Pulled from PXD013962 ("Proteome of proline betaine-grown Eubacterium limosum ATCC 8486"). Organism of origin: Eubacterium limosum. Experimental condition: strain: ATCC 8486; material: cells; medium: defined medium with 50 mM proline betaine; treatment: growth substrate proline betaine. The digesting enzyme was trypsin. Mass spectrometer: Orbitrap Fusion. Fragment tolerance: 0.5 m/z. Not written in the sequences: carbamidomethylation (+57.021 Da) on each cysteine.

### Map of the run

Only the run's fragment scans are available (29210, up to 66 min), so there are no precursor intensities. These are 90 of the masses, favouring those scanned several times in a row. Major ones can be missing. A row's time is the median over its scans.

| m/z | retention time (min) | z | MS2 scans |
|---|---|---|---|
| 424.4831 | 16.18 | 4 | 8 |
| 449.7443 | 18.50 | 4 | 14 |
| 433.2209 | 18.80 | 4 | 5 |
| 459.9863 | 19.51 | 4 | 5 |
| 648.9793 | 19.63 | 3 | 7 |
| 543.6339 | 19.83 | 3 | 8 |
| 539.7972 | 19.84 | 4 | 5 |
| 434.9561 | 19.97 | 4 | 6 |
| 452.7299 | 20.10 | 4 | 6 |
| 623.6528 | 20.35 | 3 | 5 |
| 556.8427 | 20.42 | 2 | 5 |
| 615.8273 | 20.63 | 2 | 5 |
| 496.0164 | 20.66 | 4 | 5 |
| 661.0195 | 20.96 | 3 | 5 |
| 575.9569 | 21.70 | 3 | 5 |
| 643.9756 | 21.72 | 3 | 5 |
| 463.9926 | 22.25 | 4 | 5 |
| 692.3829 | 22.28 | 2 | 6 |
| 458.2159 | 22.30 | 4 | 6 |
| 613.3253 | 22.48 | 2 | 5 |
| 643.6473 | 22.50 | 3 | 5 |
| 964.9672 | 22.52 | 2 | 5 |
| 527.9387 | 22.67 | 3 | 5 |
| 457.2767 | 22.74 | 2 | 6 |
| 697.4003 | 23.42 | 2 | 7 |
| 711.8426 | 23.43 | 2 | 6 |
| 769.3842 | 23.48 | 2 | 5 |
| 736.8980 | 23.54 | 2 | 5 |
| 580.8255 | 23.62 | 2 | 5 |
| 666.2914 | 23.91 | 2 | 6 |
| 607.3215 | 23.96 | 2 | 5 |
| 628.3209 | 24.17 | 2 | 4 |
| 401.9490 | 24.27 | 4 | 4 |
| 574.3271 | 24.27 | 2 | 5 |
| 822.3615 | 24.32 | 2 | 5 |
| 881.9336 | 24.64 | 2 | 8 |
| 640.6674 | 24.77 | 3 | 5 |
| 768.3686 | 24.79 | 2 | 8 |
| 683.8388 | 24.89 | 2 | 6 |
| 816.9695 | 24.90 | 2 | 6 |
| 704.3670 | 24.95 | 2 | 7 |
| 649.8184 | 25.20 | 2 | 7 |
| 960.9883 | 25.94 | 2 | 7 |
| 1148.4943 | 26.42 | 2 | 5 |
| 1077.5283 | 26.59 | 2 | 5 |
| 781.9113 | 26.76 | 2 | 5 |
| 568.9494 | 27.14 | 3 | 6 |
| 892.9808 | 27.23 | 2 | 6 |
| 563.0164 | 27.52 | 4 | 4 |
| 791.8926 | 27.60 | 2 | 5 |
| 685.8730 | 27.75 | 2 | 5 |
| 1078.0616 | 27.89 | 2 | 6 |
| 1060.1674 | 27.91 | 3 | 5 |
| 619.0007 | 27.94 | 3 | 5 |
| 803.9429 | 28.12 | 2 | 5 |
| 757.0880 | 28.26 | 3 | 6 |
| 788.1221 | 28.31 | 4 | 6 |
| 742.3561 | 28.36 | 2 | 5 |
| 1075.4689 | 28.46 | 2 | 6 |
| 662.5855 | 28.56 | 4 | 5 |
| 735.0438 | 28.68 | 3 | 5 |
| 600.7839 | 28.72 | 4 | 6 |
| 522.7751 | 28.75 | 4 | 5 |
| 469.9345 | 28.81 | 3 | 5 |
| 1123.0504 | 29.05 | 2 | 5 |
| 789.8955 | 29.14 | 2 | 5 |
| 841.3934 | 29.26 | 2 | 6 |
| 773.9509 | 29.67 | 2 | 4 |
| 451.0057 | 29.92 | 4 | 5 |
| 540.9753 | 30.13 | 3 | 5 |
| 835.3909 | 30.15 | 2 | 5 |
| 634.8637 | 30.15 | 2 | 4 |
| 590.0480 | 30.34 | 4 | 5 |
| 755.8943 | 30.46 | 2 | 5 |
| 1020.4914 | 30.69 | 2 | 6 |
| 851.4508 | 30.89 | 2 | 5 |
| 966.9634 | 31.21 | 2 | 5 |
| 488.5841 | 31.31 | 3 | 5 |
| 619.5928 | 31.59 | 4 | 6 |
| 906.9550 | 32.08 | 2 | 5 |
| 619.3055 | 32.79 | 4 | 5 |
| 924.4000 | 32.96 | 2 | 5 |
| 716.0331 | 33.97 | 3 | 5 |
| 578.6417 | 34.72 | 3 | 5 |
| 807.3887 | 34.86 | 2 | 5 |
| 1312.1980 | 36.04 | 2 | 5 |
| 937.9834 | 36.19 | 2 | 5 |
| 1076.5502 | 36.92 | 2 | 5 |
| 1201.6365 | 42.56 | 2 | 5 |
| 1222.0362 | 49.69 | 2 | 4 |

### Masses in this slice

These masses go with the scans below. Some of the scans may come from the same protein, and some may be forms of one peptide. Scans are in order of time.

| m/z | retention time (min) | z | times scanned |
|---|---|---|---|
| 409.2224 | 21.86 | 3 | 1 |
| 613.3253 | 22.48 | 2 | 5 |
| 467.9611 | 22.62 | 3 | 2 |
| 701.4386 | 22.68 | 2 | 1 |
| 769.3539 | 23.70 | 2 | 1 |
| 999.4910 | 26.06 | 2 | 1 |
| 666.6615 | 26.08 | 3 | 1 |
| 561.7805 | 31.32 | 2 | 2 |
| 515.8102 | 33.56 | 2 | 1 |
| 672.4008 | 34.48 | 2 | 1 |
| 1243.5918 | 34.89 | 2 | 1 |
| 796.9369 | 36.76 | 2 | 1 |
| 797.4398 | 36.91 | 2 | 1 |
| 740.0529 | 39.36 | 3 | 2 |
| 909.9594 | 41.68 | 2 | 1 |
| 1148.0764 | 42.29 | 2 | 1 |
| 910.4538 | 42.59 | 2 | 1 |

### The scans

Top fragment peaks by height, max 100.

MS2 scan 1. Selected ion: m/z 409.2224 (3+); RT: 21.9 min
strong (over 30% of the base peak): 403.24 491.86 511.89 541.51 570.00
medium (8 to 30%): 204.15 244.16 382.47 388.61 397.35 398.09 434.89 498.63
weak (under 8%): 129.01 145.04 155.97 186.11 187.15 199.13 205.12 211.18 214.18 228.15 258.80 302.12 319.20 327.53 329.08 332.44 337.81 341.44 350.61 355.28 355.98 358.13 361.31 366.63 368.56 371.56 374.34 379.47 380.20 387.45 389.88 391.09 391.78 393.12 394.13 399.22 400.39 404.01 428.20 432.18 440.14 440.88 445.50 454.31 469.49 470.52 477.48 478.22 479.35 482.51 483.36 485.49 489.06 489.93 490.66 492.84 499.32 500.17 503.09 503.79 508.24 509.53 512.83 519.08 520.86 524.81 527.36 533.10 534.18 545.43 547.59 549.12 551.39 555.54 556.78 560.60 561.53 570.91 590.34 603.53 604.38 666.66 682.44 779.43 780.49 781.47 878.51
Labelled peaks: 204.15 (y2 +GK) | 682.44 (y6) | 434.89 (y8++ +SV) | 491.86 (y9++ +N) | 541.51 (y10++ +V) | 570.00 (y11++ +G) | 145.04 (b2 +SG) | 244.16 (b3 +V) | 398.09 (b8++) | 511.89 (b10++ +LD) | 382.47 (y7-H2O++) | 388.61 (b8-H2O++) | 403.24 (precursor-H2O+++)
Interpretation: SGVNSVHILDGK
Est. probability: 99%
Competing matches: nothing close
Source protein: Acetylglutamate kinase (argB, A0AAC9W4K4)

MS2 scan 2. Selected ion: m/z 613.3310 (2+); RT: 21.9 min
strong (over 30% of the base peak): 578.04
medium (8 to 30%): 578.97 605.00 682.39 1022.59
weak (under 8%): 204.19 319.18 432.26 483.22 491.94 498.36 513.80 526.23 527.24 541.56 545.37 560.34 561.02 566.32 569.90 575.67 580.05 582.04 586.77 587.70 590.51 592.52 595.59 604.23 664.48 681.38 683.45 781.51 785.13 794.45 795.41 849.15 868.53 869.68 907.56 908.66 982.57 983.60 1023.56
The same neutral mass as scan 1, in a different charge state and at about the same time. The peaks in common include scan 1's y2, y6, y9++ and y10++.
Labelled peaks: 204.19 (y2 +GK) | 319.18 (y3 +D) | 432.26 (y4 +L) | 545.37 (y5 +I) | 682.39 (y6 +H) | 781.51 (y7 +V) | 868.53 (y8 +S) | 982.57 (y9 +N) | 491.94 (y9++) | 541.56 (y10++ +V) | 681.38 (b7) | 794.45 (b8 +I) | 907.56 (b9 +L) | 1022.59 (b10 +D) | 561.02 (y11-H2O++) | 683.45 (y6 iso1) | 795.41 (b8 iso1) | 869.68 (y8 iso1) | 908.66 (b9 iso1) | 983.60 (y9 iso1) | 1023.56 (b10 iso1)
Interpretation: SGVNSVHILDGK
Est. probability: 99%
Competing matches: nothing close
Source protein: Acetylglutamate kinase (argB, A0AAC9W4K4)

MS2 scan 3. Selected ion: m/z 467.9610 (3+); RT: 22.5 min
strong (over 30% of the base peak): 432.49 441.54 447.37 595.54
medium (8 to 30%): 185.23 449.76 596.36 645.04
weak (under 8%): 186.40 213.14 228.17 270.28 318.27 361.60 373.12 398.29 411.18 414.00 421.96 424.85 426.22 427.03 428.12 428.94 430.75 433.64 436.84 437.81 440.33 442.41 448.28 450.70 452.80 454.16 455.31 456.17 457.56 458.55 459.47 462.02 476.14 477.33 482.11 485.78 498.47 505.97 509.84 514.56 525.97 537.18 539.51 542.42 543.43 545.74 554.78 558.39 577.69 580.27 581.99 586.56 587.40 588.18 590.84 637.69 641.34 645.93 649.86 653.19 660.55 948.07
Labelled peaks: 318.27 (y4) | 455.31 (y5 +H) | 432.49 (y9++) | 595.54 (y12++ +GLR) | 645.04 (y13++ +V) | 213.14 (b2 +LV) | 539.51 (b5 +GLR) | 537.18 (y6-NH3) | 185.23 (a2)
Interpretation: LVGLRPIVVHGGGK
Est. probability: 99%
Competing matches: nothing close
Source protein: Acetylglutamate kinase (argB, A0AAC9W4K4)

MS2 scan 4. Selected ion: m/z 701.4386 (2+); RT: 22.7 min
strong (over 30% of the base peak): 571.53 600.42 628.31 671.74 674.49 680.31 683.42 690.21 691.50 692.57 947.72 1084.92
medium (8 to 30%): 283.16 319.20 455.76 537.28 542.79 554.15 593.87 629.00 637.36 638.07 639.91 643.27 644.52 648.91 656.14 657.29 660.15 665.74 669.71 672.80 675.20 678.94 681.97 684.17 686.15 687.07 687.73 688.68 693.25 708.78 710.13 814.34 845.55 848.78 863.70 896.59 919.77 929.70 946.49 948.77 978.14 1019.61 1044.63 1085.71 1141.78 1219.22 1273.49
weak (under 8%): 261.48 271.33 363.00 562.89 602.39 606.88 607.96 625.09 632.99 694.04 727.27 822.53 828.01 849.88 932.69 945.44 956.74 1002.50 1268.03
Labelled peaks: 554.15 (y6) | 863.70 (y9 +PIV) | 1019.61 (y10 +R) | 848.78 (b8) | 947.72 (b9 +V) | 1084.92 (b10 +H) | 1141.78 (b11 +G) | 571.53 (b11++) | 537.28 (y6-NH3) | 1002.50 (y10-NH3) | 929.70 (b9-H2O) | 692.57 (precursor-H2O++) | 849.88 (b8 iso1) | 948.77 (b9 iso1)
Interpretation: LVGLRPIVVHGGGK
Est. probability: 99%
Competing matches: nothing close
Source protein: Acetylglutamate kinase (argB, A0AAC9W4K4)

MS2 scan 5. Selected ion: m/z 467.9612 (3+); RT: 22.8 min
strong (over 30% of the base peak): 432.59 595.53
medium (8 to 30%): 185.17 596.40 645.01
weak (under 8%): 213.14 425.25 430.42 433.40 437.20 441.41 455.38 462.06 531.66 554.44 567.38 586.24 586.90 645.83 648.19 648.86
The same precursor as scan 3 and at about the same time. Shared peaks include scan 3's b2, y9++, y12++ and y13++.
Labelled peaks: 432.59 (y9++) | 595.53 (y12++ +GLR) | 645.01 (y13++ +V) | 213.14 (b2 +LV) | 425.25 (b8++) | 185.17 (a2)
Interpretation: LVGLRPIVVHGGGK
Est. probability: 90%
Competing matches: nothing close
Source protein: Acetylglutamate kinase (argB, A0AAC9W4K4)

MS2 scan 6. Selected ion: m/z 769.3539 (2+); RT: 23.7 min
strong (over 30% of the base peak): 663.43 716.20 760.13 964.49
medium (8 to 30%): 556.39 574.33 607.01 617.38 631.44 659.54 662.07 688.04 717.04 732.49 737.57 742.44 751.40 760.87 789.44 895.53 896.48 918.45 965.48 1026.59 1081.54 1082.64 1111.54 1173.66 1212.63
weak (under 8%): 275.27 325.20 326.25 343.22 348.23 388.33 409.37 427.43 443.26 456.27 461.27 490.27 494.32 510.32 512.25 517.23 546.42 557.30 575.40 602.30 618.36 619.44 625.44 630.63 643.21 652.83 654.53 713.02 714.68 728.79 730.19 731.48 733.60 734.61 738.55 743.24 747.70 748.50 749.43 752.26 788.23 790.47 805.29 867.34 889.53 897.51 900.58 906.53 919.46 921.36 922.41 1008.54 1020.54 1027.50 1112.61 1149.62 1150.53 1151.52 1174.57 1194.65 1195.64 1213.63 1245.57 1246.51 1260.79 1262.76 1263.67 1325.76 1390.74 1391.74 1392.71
Labelled peaks: 275.27 (y2 +KK) | 388.33 (y3 +I) | 617.38 (y5 +ND) | 732.49 (y6 +D) | 895.53 (y7 +Y) | 1026.59 (y8 +M) | 1173.66 (y9 +F) | 1260.79 (y10 +S) | 659.54 (y11++ +G) | 688.04 (y12++ +G) | 512.25 (b5) | 643.21 (b6 +M) | 921.36 (b8 +YD) | 1150.53 (b10 +ND) | 1263.67 (b11 +I) | 1391.74 (b12 +K) | 1008.54 (y8-H2O) | 494.32 (b5-H2O) | 625.44 (b6-H2O) | 1245.57 (b11-H2O) | 1246.51 (b11-NH3) | 760.13 (precursor-H2O++) | 618.36 (y5 iso1) | 733.60 (y6 iso1) | 896.48 (y7 iso1) | 922.41 (b8 iso1) | 1027.50 (y8 iso1) | 1151.52 (b10 iso1) | 1174.57 (y9 iso1) | 1392.71 (b12 iso1)
Interpretation: YGGSFMYDNDIKK
Est. probability: 99%
Competing matches: nothing close
Source protein: Acetylglutamate kinase (argB, A0AAC9W4K4)

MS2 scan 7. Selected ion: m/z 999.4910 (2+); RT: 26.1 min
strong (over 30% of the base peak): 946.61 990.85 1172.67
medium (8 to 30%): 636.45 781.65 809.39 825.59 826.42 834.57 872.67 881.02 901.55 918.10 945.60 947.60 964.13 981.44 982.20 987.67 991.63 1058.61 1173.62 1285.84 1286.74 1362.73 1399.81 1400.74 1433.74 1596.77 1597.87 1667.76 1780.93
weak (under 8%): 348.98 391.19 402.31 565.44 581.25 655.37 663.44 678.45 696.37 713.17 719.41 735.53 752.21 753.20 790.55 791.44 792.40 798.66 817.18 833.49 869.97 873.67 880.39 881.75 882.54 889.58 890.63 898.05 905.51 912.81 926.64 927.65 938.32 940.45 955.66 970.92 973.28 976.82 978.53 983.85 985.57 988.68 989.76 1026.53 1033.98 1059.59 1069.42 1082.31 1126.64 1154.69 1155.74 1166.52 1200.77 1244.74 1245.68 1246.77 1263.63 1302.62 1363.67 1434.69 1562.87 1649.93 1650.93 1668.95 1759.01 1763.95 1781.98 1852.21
Labelled peaks: 402.31 (y4) | 565.44 (y5 +Y) | 636.45 (y6 +A) | 735.53 (y7 +V) | 872.67 (y8 +H) | 987.67 (y9 +D) | 1058.61 (y10 +A) | 1172.67 (y11 +N) | 1285.84 (y12 +I) | 1399.81 (y13 +N) | 1562.87 (y14 +Y) | 1649.93 (y15 +S) | 889.58 (y16++ +Q) | 918.10 (y17++ +G) | 826.42 (b7) | 940.45 (b8 +N) | 1126.64 (b10 +AD) | 1263.63 (b11 +H) | 1362.73 (b12 +V) | 1433.74 (b13 +A) | 1596.77 (b14 +Y) | 1667.76 (b15 +A) | 834.57 (b15++) | 1780.93 (b16 +I) | 1154.69 (y11-H2O) | 581.25 (b5-H2O) | 696.37 (b6-NH3) | 809.39 (b7-NH3) | 1763.95 (b16-NH3) | 825.59 (y15++ or b15-H2O++) | 990.85 (precursor-H2O++) | 873.67 (y8 iso1) | 988.68 (y9 iso1) | 1059.59 (y10 iso1) | 1173.62 (y11 iso1) | 1286.74 (y12 iso1) | 1363.67 (b12 iso1) | 1400.74 (y13 iso1) | 1434.69 (b13 iso1) | 1597.87 (b14 iso1) | 1668.95 (b15 iso1) | 1781.98 (b16 iso1)
Interpretation: YGQSYNINADHVAYAIAK
Est. probability: 99%
Competing matches: nothing close
Source protein: Acetylglutamate kinase (argB, A0AAC9W4K4)

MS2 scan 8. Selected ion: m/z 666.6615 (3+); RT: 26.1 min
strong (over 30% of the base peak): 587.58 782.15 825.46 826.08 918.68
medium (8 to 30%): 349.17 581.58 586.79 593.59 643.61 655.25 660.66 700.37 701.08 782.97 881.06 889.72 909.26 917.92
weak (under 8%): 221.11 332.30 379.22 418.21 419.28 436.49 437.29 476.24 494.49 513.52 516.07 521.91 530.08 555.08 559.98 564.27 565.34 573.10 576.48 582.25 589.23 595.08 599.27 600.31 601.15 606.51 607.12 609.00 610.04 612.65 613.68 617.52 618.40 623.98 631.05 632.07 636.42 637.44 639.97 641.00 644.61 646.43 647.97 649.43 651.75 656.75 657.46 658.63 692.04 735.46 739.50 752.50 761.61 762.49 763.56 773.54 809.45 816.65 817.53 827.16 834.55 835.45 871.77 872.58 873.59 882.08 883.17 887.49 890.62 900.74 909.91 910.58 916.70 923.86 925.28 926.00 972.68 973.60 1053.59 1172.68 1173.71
Same neutral mass as scan 7, at another charge and at about the same time. Recurring here: that scan's b15++, y5, y6, y7, y8, y11 and y16++.
Labelled peaks: 565.34 (y5) | 636.42 (y6 +A) | 735.46 (y7 +V) | 872.58 (y8 +H) | 494.49 (y9++ +D) | 530.08 (y10++ +A) | 1172.68 (y11 +N) | 586.79 (y11++) | 643.61 (y12++ +I) | 700.37 (y13++ +N) | 782.15 (y14++ +Y) | 825.46 (y15++ +S) | 889.72 (y16++ +Q) | 593.59 (y16+++) | 221.11 (b2 +YG) | 349.17 (b3 +Q) | 599.27 (b5 +SY) | 834.55 (b15++) | 618.40 (y6-H2O) | 909.26 (y17-H2O++) | 418.21 (b4-H2O) | 582.25 (b5-NH3) | 660.66 (precursor-H2O+++) | 419.28 (b4-H2O iso1) | 600.31 (b5 iso1) | 637.44 (y6 iso1) | 873.59 (y8 iso1) | 1173.71 (y11 iso1)
Interpretation: YGQSYNINADHVAYAIAK
Est. probability: 99%
Competing matches: nothing close
Source protein: Acetylglutamate kinase (argB, A0AAC9W4K4)

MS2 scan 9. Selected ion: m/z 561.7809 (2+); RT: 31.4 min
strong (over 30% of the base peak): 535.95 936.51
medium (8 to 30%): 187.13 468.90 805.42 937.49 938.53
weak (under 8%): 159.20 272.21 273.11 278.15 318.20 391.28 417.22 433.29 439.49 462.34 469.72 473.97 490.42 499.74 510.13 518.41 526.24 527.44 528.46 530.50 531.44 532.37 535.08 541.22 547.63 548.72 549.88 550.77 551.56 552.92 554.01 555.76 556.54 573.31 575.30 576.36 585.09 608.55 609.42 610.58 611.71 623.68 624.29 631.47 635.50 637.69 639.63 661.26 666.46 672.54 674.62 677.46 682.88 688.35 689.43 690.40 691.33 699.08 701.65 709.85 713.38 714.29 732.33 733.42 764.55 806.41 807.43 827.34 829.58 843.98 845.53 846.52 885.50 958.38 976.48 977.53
Labelled peaks: 278.15 (y2 +MK) | 391.28 (y3 +L) | 462.34 (y4 +A) | 690.40 (y6 +DI) | 805.42 (y7 +D) | 936.51 (y8 +M) | 468.90 (y8++) | 518.41 (y9++ +V) | 187.13 (b2 +SV) | 318.20 (b3 +M) | 845.53 (b8) | 976.48 (b9 +M) | 552.92 (precursor-H2O++) | 691.33 (y6 iso1) | 806.41 (y7 iso1) | 846.52 (b8 iso1) | 937.49 (y8 iso1) | 977.53 (b9 iso1)
Interpretation: SVMDDIALMK
Est. probability: 99%
Competing matches: nothing close
Source protein: Acetylglutamate kinase (argB, A0AAC9W4K4)

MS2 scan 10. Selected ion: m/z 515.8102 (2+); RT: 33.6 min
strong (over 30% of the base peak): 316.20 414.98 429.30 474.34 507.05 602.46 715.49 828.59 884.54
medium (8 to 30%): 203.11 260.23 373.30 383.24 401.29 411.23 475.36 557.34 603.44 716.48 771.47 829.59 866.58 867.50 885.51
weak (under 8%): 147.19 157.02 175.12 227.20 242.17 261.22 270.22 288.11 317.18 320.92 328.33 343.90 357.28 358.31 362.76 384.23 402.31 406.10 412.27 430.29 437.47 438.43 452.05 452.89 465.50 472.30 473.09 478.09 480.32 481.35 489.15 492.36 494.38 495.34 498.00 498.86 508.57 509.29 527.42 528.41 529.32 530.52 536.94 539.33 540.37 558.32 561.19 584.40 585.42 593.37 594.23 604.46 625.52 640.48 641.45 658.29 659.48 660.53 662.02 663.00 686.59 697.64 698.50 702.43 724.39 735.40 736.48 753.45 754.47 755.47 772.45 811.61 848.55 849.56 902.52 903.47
Labelled peaks: 147.19 (y1 +K) | 260.23 (y2 +L) | 373.30 (y3 +L) | 474.34 (y4 +T) | 602.46 (y5 +Q) | 715.49 (y6 +L) | 828.59 (y7 +L) | 414.98 (y7++) | 203.11 (b2 +SD) | 316.20 (b3 +L) | 429.30 (b4 +L) | 557.34 (b5 +Q) | 658.29 (b6 +T) | 771.47 (b7 +L) | 884.54 (b8 +L) | 584.40 (y5-H2O) | 585.42 (y5-NH3) | 411.23 (b4-H2O) | 539.33 (b5-H2O) | 753.45 (b7-H2O) | 866.58 (b8-H2O) | 175.12 (a2) | 288.11 (a3) | 401.29 (a4) | 507.05 (precursor-H2O++) | 412.27 (b4-H2O iso1) | 430.29 (b4 iso1) | 475.36 (y4 iso1) | 558.32 (b5 iso1) | 603.44 (y5 iso1) | 659.48 (b6 iso1) | 716.48 (y6 iso1) | 772.45 (b7 iso1) | 829.59 (y7 iso1) | 885.51 (b8 iso1)
Interpretation: SDLLQTLLK
Est. probability: 99%
Competing matches: nothing close
Source protein: Acetylglutamate kinase (argB, A0AAC9W4K4)

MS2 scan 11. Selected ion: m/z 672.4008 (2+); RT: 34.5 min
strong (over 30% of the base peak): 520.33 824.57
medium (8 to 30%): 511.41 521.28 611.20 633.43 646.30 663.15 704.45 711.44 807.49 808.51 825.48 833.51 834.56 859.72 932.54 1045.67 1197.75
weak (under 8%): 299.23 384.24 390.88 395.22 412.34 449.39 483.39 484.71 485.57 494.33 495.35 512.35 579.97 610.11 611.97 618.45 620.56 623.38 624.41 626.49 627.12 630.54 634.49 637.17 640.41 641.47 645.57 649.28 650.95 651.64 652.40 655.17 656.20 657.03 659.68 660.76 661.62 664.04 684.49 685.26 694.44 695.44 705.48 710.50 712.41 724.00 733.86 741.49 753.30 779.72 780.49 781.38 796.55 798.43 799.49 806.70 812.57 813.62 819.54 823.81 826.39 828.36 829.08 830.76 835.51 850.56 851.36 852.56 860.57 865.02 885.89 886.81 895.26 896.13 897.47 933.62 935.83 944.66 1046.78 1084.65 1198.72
Labelled peaks: 520.33 (y4) | 633.43 (y5 +L) | 704.45 (y6 +A) | 833.51 (y7 +E) | 932.54 (y8 +V) | 1045.67 (y9 +L) | 299.23 (b3 +ANI) | 412.34 (b4 +L) | 511.41 (b5 +V) | 640.41 (b6 +E) | 711.44 (b7 +A) | 824.57 (b8 +L) | 1197.75 (b11 +PYI) | 494.33 (b5-NH3) | 623.38 (b6-NH3) | 694.44 (b7-NH3) | 807.49 (b8-NH3) | 495.35 (b5-NH3 iso1) | 512.35 (b5 iso1) | 521.28 (y4 iso1) | 634.49 (y5 iso1) | 641.47 (b6 iso1) | 695.44 (b7-NH3 iso1) | 705.48 (y6 iso1) | 712.41 (b7 iso1) | 808.51 (b8-NH3 iso1) | 825.48 (b8 iso1) | 834.56 (y7 iso1) | 933.62 (y8 iso1) | 1046.78 (y9 iso1) | 1198.72 (b11 iso1)
Interpretation: ANILVEALPYIK
Est. probability: 99%
Competing matches: nothing close
Source protein: Acetylglutamate kinase (argB, A0AAC9W4K4)

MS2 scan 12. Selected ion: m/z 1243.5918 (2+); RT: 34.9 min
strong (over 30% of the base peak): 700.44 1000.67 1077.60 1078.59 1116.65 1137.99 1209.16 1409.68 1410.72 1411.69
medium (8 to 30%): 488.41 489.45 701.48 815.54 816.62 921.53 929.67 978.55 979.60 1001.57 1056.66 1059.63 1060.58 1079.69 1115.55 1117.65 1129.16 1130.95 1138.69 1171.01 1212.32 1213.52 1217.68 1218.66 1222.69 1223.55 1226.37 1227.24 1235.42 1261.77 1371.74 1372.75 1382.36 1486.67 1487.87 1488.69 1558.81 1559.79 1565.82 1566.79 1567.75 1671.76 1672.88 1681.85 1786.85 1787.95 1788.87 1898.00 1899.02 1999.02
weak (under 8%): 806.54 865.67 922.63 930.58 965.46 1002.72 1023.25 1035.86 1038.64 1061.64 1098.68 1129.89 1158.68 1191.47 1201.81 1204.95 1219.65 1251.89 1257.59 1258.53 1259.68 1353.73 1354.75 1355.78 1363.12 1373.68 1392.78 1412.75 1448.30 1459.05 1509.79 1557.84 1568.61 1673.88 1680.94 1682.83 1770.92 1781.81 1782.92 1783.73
Labelled peaks: 488.41 (y4) | 700.44 (y6 +PD) | 815.54 (y7 +D) | 1000.67 (y9 +AN) | 1115.55 (y10 +D) | 1409.68 (y12 +YM) | 1565.82 (y14 +GV) | 1680.94 (y15 +D) | 1781.81 (y16 +T) | 1137.99 (y20++) | 806.54 (b7) | 921.53 (b8 +D) | 978.55 (b9 +G) | 1077.60 (b10 +V) | 1371.74 (b12 +YM) | 1486.67 (b13 +D) | 1557.84 (b14 +A) | 1671.76 (b15 +N) | 1786.85 (b16 +D) | 1999.02 (b18 +PD) | 1098.68 (y10-NH3) | 1392.78 (y12-NH3) | 1059.63 (b10-H2O) | 1222.69 (b11-H2O) | 1353.73 (b12-H2O) | 701.48 (y6 iso1) | 816.62 (y7 iso1) | 922.63 (b8 iso1) | 1060.58 (b10-H2O iso1) | 1410.72 (y12 iso1) | 1782.92 (y16 iso1)
Interpretation: LVYLTDTDGVYMDANDPDSIIR
Est. probability: 99%
Competing matches: nothing close
Source protein: Acetylglutamate kinase (argB, A0AAC9W4K4)

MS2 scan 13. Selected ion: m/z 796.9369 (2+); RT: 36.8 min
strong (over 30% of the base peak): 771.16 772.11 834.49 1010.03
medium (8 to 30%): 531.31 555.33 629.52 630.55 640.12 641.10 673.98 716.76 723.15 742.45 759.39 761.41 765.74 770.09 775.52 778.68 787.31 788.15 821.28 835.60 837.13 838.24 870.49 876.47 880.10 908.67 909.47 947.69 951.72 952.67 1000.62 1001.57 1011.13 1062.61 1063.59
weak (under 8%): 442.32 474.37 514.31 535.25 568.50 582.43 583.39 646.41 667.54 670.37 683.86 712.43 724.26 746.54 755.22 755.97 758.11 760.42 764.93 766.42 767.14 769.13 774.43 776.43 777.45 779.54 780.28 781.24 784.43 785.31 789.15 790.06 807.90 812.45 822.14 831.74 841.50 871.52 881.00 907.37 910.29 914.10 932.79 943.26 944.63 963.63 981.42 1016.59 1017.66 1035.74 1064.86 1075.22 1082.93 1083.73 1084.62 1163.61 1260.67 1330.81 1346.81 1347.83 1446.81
Labelled peaks: 834.49 (y8) | 947.69 (y9 +I) | 1346.81 (y13) | 673.98 (y13++) | 646.41 (b6) | 759.39 (b7 +I) | 963.63 (b9 +GF) | 1446.81 (b14) | 742.45 (b7-NH3) | 531.31 (y5 or b5) | 1062.61 (y10 or b10) | 788.15 (precursor-H2O++) | 835.60 (y8 iso1)
Interpretation: FVNGLDIGFVGDIVK
Est. probability: 99%
Competing matches: nothing close
Source protein: Acetylglutamate kinase (argB, A0AAC9W4K4)

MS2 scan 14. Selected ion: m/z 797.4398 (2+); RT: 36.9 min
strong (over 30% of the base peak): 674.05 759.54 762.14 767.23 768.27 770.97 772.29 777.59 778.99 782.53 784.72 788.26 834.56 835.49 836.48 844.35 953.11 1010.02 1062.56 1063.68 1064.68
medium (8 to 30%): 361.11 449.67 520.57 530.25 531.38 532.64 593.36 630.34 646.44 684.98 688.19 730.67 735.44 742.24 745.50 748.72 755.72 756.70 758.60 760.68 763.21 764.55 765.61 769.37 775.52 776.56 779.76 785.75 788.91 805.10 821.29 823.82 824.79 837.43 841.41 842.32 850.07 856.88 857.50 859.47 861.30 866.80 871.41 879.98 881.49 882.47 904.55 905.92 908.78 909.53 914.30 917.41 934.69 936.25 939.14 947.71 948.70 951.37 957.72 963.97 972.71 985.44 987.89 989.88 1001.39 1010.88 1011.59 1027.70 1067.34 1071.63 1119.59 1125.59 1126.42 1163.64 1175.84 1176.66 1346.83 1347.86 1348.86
Labelled peaks: 630.34 (y6) | 777.59 (y7 +F) | 834.56 (y8 +G) | 947.71 (y9 +I) | 1175.84 (y11 +LD) | 1346.83 (y13 +NG) | 674.05 (y13++) | 361.11 (b3 +FVN) | 646.44 (b6 +GLD) | 759.54 (b7 +I) | 1119.59 (b11) | 1347.86 (b13 +DI) | 531.38 (b5 or y5) | 1062.56 (y10 or b10) | 788.26 (precursor-H2O++) | 760.68 (b7 iso1) | 835.49 (y8 iso1) | 1176.66 (y11 iso1) | 1348.86 (b13 iso1)
Interpretation: FVNGLDIGFVGDIVK as its M+1 isotope
Est. probability: 99%
Competing matches: nothing close
Source protein: Acetylglutamate kinase (argB, A0AAC9W4K4)

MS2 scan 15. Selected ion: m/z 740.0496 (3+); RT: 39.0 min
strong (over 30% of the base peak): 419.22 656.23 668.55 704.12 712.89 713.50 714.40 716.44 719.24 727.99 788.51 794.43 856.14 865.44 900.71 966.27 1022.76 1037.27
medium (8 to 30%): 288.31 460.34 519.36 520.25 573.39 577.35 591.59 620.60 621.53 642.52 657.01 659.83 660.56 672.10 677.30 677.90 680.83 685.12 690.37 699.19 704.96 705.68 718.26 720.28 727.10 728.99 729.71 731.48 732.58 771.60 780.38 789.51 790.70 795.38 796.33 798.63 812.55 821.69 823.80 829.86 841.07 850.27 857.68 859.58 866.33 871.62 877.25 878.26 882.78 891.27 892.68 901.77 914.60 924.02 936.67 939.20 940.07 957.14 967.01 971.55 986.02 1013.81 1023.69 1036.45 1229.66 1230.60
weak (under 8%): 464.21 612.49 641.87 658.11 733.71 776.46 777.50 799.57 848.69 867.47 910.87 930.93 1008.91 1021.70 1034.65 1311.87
Labelled peaks: 288.31 (y2 +IR) | 419.22 (y3 +M) | 520.25 (y4 +T) | 577.35 (y5 +G) | 794.43 (y7 +GC) | 865.44 (y8 +A) | 519.36 (y10++ +TA) | 1034.65 (b9) | 591.59 (b10++ +F) | 641.87 (b11++ +T) | 712.89 (b13++ +AA) | 821.69 (b15++ +GC) | 850.27 (b16++ +G) | 900.71 (b17++ +T) | 966.27 (b18++ +M) | 1022.76 (b19++ +I) | 776.46 (y7-H2O) | 668.55 (b12-H2O++) | 704.12 (b13-H2O++) | 812.55 (b15-H2O++) | 841.07 (b16-H2O++) | 957.14 (b18-H2O++) | 795.38 (y7 iso1) | 866.33 (y8 iso1)
Interpretation: VEHSLLLELFTAAGCGTMIR
Est. probability: 99%
Competing matches: nothing close
Source protein: Acetylglutamate kinase (argB, A0AAC9W4K4)

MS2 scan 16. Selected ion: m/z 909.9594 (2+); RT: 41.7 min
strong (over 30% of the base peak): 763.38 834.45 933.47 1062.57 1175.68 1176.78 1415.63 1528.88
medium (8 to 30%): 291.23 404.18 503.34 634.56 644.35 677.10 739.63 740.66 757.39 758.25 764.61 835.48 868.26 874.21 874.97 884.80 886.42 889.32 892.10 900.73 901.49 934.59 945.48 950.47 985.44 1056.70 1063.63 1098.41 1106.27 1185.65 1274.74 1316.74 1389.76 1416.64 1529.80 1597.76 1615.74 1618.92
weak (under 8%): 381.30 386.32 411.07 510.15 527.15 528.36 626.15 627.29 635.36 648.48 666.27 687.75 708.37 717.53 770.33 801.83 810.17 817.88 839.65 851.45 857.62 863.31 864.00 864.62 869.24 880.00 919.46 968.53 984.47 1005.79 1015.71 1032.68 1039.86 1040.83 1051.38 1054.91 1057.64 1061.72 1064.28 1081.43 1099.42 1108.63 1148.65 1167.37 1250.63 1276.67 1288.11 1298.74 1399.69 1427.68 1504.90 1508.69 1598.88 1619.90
Labelled peaks: 291.23 (y3 +SGK) | 404.18 (y4 +L) | 503.34 (y5 +V) | 634.56 (y6 +M) | 763.38 (y7 +E) | 834.45 (y8 +A) | 933.47 (y9 +V) | 1062.57 (y10 +E) | 1175.68 (y11 +I) | 1274.74 (y12 +V) | 1389.76 (y13 +D) | 1504.90 (y14 +D) | 1618.92 (y15 +N) | 810.17 (y15++) | 644.35 (b6) | 757.39 (b7 +I) | 886.42 (b8 +E) | 985.44 (b9 +V) | 1056.70 (b10 +A) | 1185.65 (b11 +E) | 1316.74 (b12 +M) | 1415.63 (b13 +V) | 1528.88 (b14 +L) | 1615.74 (b15 +S) | 386.32 (y4-H2O) | 527.15 (b5-H2O) | 627.29 (b6-NH3) | 968.53 (b9-NH3) | 1298.74 (b12-H2O) | 1597.76 (b15-H2O) | 900.73 (precursor-H2O++) | 635.36 (y6 iso1) | 758.25 (b7 iso1) | 835.48 (y8 iso1) | 934.59 (y9 iso1) | 1057.64 (b10 iso1) | 1063.63 (y10 iso1) | 1176.78 (y11 iso1) | 1416.64 (b13 iso1) | 1529.80 (b14 iso1) | 1619.90 (y15 iso1)
Interpretation: VTNDDVIEVAEMVLSGK
Est. probability: 99%
Competing matches: nothing close
Source protein: Acetylglutamate kinase (argB, A0AAC9W4K4)

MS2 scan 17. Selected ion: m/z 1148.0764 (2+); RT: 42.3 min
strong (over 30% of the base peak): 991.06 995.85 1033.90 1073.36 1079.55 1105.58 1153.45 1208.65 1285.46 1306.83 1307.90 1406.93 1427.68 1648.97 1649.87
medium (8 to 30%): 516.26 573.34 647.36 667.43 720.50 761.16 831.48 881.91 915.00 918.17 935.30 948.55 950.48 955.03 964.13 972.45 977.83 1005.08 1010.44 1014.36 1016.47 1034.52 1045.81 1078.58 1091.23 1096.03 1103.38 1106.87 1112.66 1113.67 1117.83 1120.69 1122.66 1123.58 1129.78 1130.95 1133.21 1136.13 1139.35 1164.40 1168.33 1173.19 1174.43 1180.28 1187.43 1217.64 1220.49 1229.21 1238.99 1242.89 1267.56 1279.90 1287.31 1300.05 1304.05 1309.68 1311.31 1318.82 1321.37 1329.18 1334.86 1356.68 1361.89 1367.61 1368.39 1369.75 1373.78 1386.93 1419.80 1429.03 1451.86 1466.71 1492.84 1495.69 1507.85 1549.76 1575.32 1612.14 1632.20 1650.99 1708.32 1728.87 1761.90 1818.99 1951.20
Labelled peaks: 573.34 (y5) | 720.50 (y6 +F) | 950.48 (y8 +TE) | 1078.58 (y9 +Q) | 1306.83 (y11 +DI) | 1419.80 (y12 +L) | 1648.97 (y14 +NN[Deamidated]) | 1761.90 (y15 +L) | 1033.90 (y18++ +SAF) | 647.36 (b6) | 1217.64 (b11) | 1951.20 (b17) | 516.26 (b5-H2O) | 972.45 (b9-NH3) | 1818.99 (b16-NH3) | 1139.35 (precursor-H2O++) | 1307.90 (y11 iso1) | 1649.87 (y14 iso1)
Interpretation: DISAFLNN[Deamidated]LDIQTEFIDGLR
Est. probability: 55%
Competing matches: DISAFLN[Deamidated]NLDIQTEFIDGLR (45%)
The doubt is over which residue is modified.
Source protein: Acetylglutamate kinase (argB, A0AAC9W4K4)

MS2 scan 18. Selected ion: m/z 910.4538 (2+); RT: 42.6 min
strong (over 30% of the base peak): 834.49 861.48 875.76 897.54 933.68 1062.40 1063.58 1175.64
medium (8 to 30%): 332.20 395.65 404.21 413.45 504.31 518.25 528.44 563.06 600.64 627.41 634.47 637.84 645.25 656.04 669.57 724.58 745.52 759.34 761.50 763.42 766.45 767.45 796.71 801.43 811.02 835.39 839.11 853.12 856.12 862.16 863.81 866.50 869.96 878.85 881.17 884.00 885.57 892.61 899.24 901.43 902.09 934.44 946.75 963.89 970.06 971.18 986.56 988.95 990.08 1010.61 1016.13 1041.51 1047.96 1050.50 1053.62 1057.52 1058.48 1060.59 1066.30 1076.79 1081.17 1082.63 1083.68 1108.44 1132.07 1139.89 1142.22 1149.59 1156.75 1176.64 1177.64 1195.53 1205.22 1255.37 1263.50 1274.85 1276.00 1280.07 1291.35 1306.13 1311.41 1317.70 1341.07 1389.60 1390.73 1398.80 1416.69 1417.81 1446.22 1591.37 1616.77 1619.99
Against scan 16, this peptide measures about 0.99 Da heavier. Recurring here: scan 16's y6, y7, y8, y9, y10, y11, y12 and y13.
Labelled peaks: 404.21 (y4) | 634.47 (y6 +MV) | 763.42 (y7 +E) | 834.49 (y8 +A) | 933.68 (y9 +V) | 1062.40 (y10 +E) | 1175.64 (y11 +I) | 1274.85 (y12 +V) | 1389.60 (y13 +D) | 1619.99 (y15 +N[Deamidated]D) | 645.25 (b6) | 986.56 (b9 +IEV) | 1057.52 (b10 +A) | 1317.70 (b12 +EM) | 1416.69 (b13 +V) | 1616.77 (b15 +LS) | 627.41 (b6-H2O) | 518.25 (a5) | 901.43 (precursor-H2O++) | 835.39 (y8 iso1) | 1058.48 (b10 iso1) | 1063.58 (y10 iso1) | 1176.64 (y11 iso1) | 1417.81 (b13 iso1)
Interpretation: VTN[Deamidated]DDVIEVAEMVLSGK
Est. probability: 90%
Competing matches: nothing close
Source protein: Acetylglutamate kinase (argB, A0AAC9W4K4)

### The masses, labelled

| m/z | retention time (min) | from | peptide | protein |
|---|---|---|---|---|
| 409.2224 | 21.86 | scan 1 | SGVNSVHILDGK | argB |
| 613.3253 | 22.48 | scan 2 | SGVNSVHILDGK | argB |
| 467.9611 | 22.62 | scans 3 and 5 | LVGLRPIVVHGGGK | argB |
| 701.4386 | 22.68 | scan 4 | LVGLRPIVVHGGGK | argB |
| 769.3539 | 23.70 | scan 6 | YGGSFMYDNDIKK | argB |
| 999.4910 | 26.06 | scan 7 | YGQSYNINADHVAYAIAK | argB |
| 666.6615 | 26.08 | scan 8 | YGQSYNINADHVAYAIAK | argB |
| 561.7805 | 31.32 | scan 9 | SVMDDIALMK | argB |
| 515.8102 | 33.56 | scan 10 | SDLLQTLLK | argB |
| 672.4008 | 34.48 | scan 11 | ANILVEALPYIK | argB |
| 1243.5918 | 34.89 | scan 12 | LVYLTDTDGVYMDANDPDSIIR | argB |
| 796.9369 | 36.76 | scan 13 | FVNGLDIGFVGDIVK | argB |
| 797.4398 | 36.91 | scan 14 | FVNGLDIGFVGDIVK as its M+1 isotope | argB |
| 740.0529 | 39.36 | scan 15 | VEHSLLLELFTAAGCGTMIR | argB |
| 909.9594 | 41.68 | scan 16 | VTNDDVIEVAEMVLSGK | argB |
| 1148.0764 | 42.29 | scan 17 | DISAFLNN[Deamidated]LDIQTEFIDGLR (site uncertain) | argB |
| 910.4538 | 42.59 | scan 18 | VTN[Deamidated]DDVIEVAEMVLSGK | argB |

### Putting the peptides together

- Scans 1, 2, 3, 4, 5, 6, 7, 8, 9, 10, 11, 12, 13, 14, 15, 16, 17 and 18: 12 peptides of Acetylglutamate kinase (argB, A0AAC9W4K4). These scans cover residues 15-26, 37-110, 143-157, 160-168, 183-200, 207-228 and 261-292 of its 298 residues.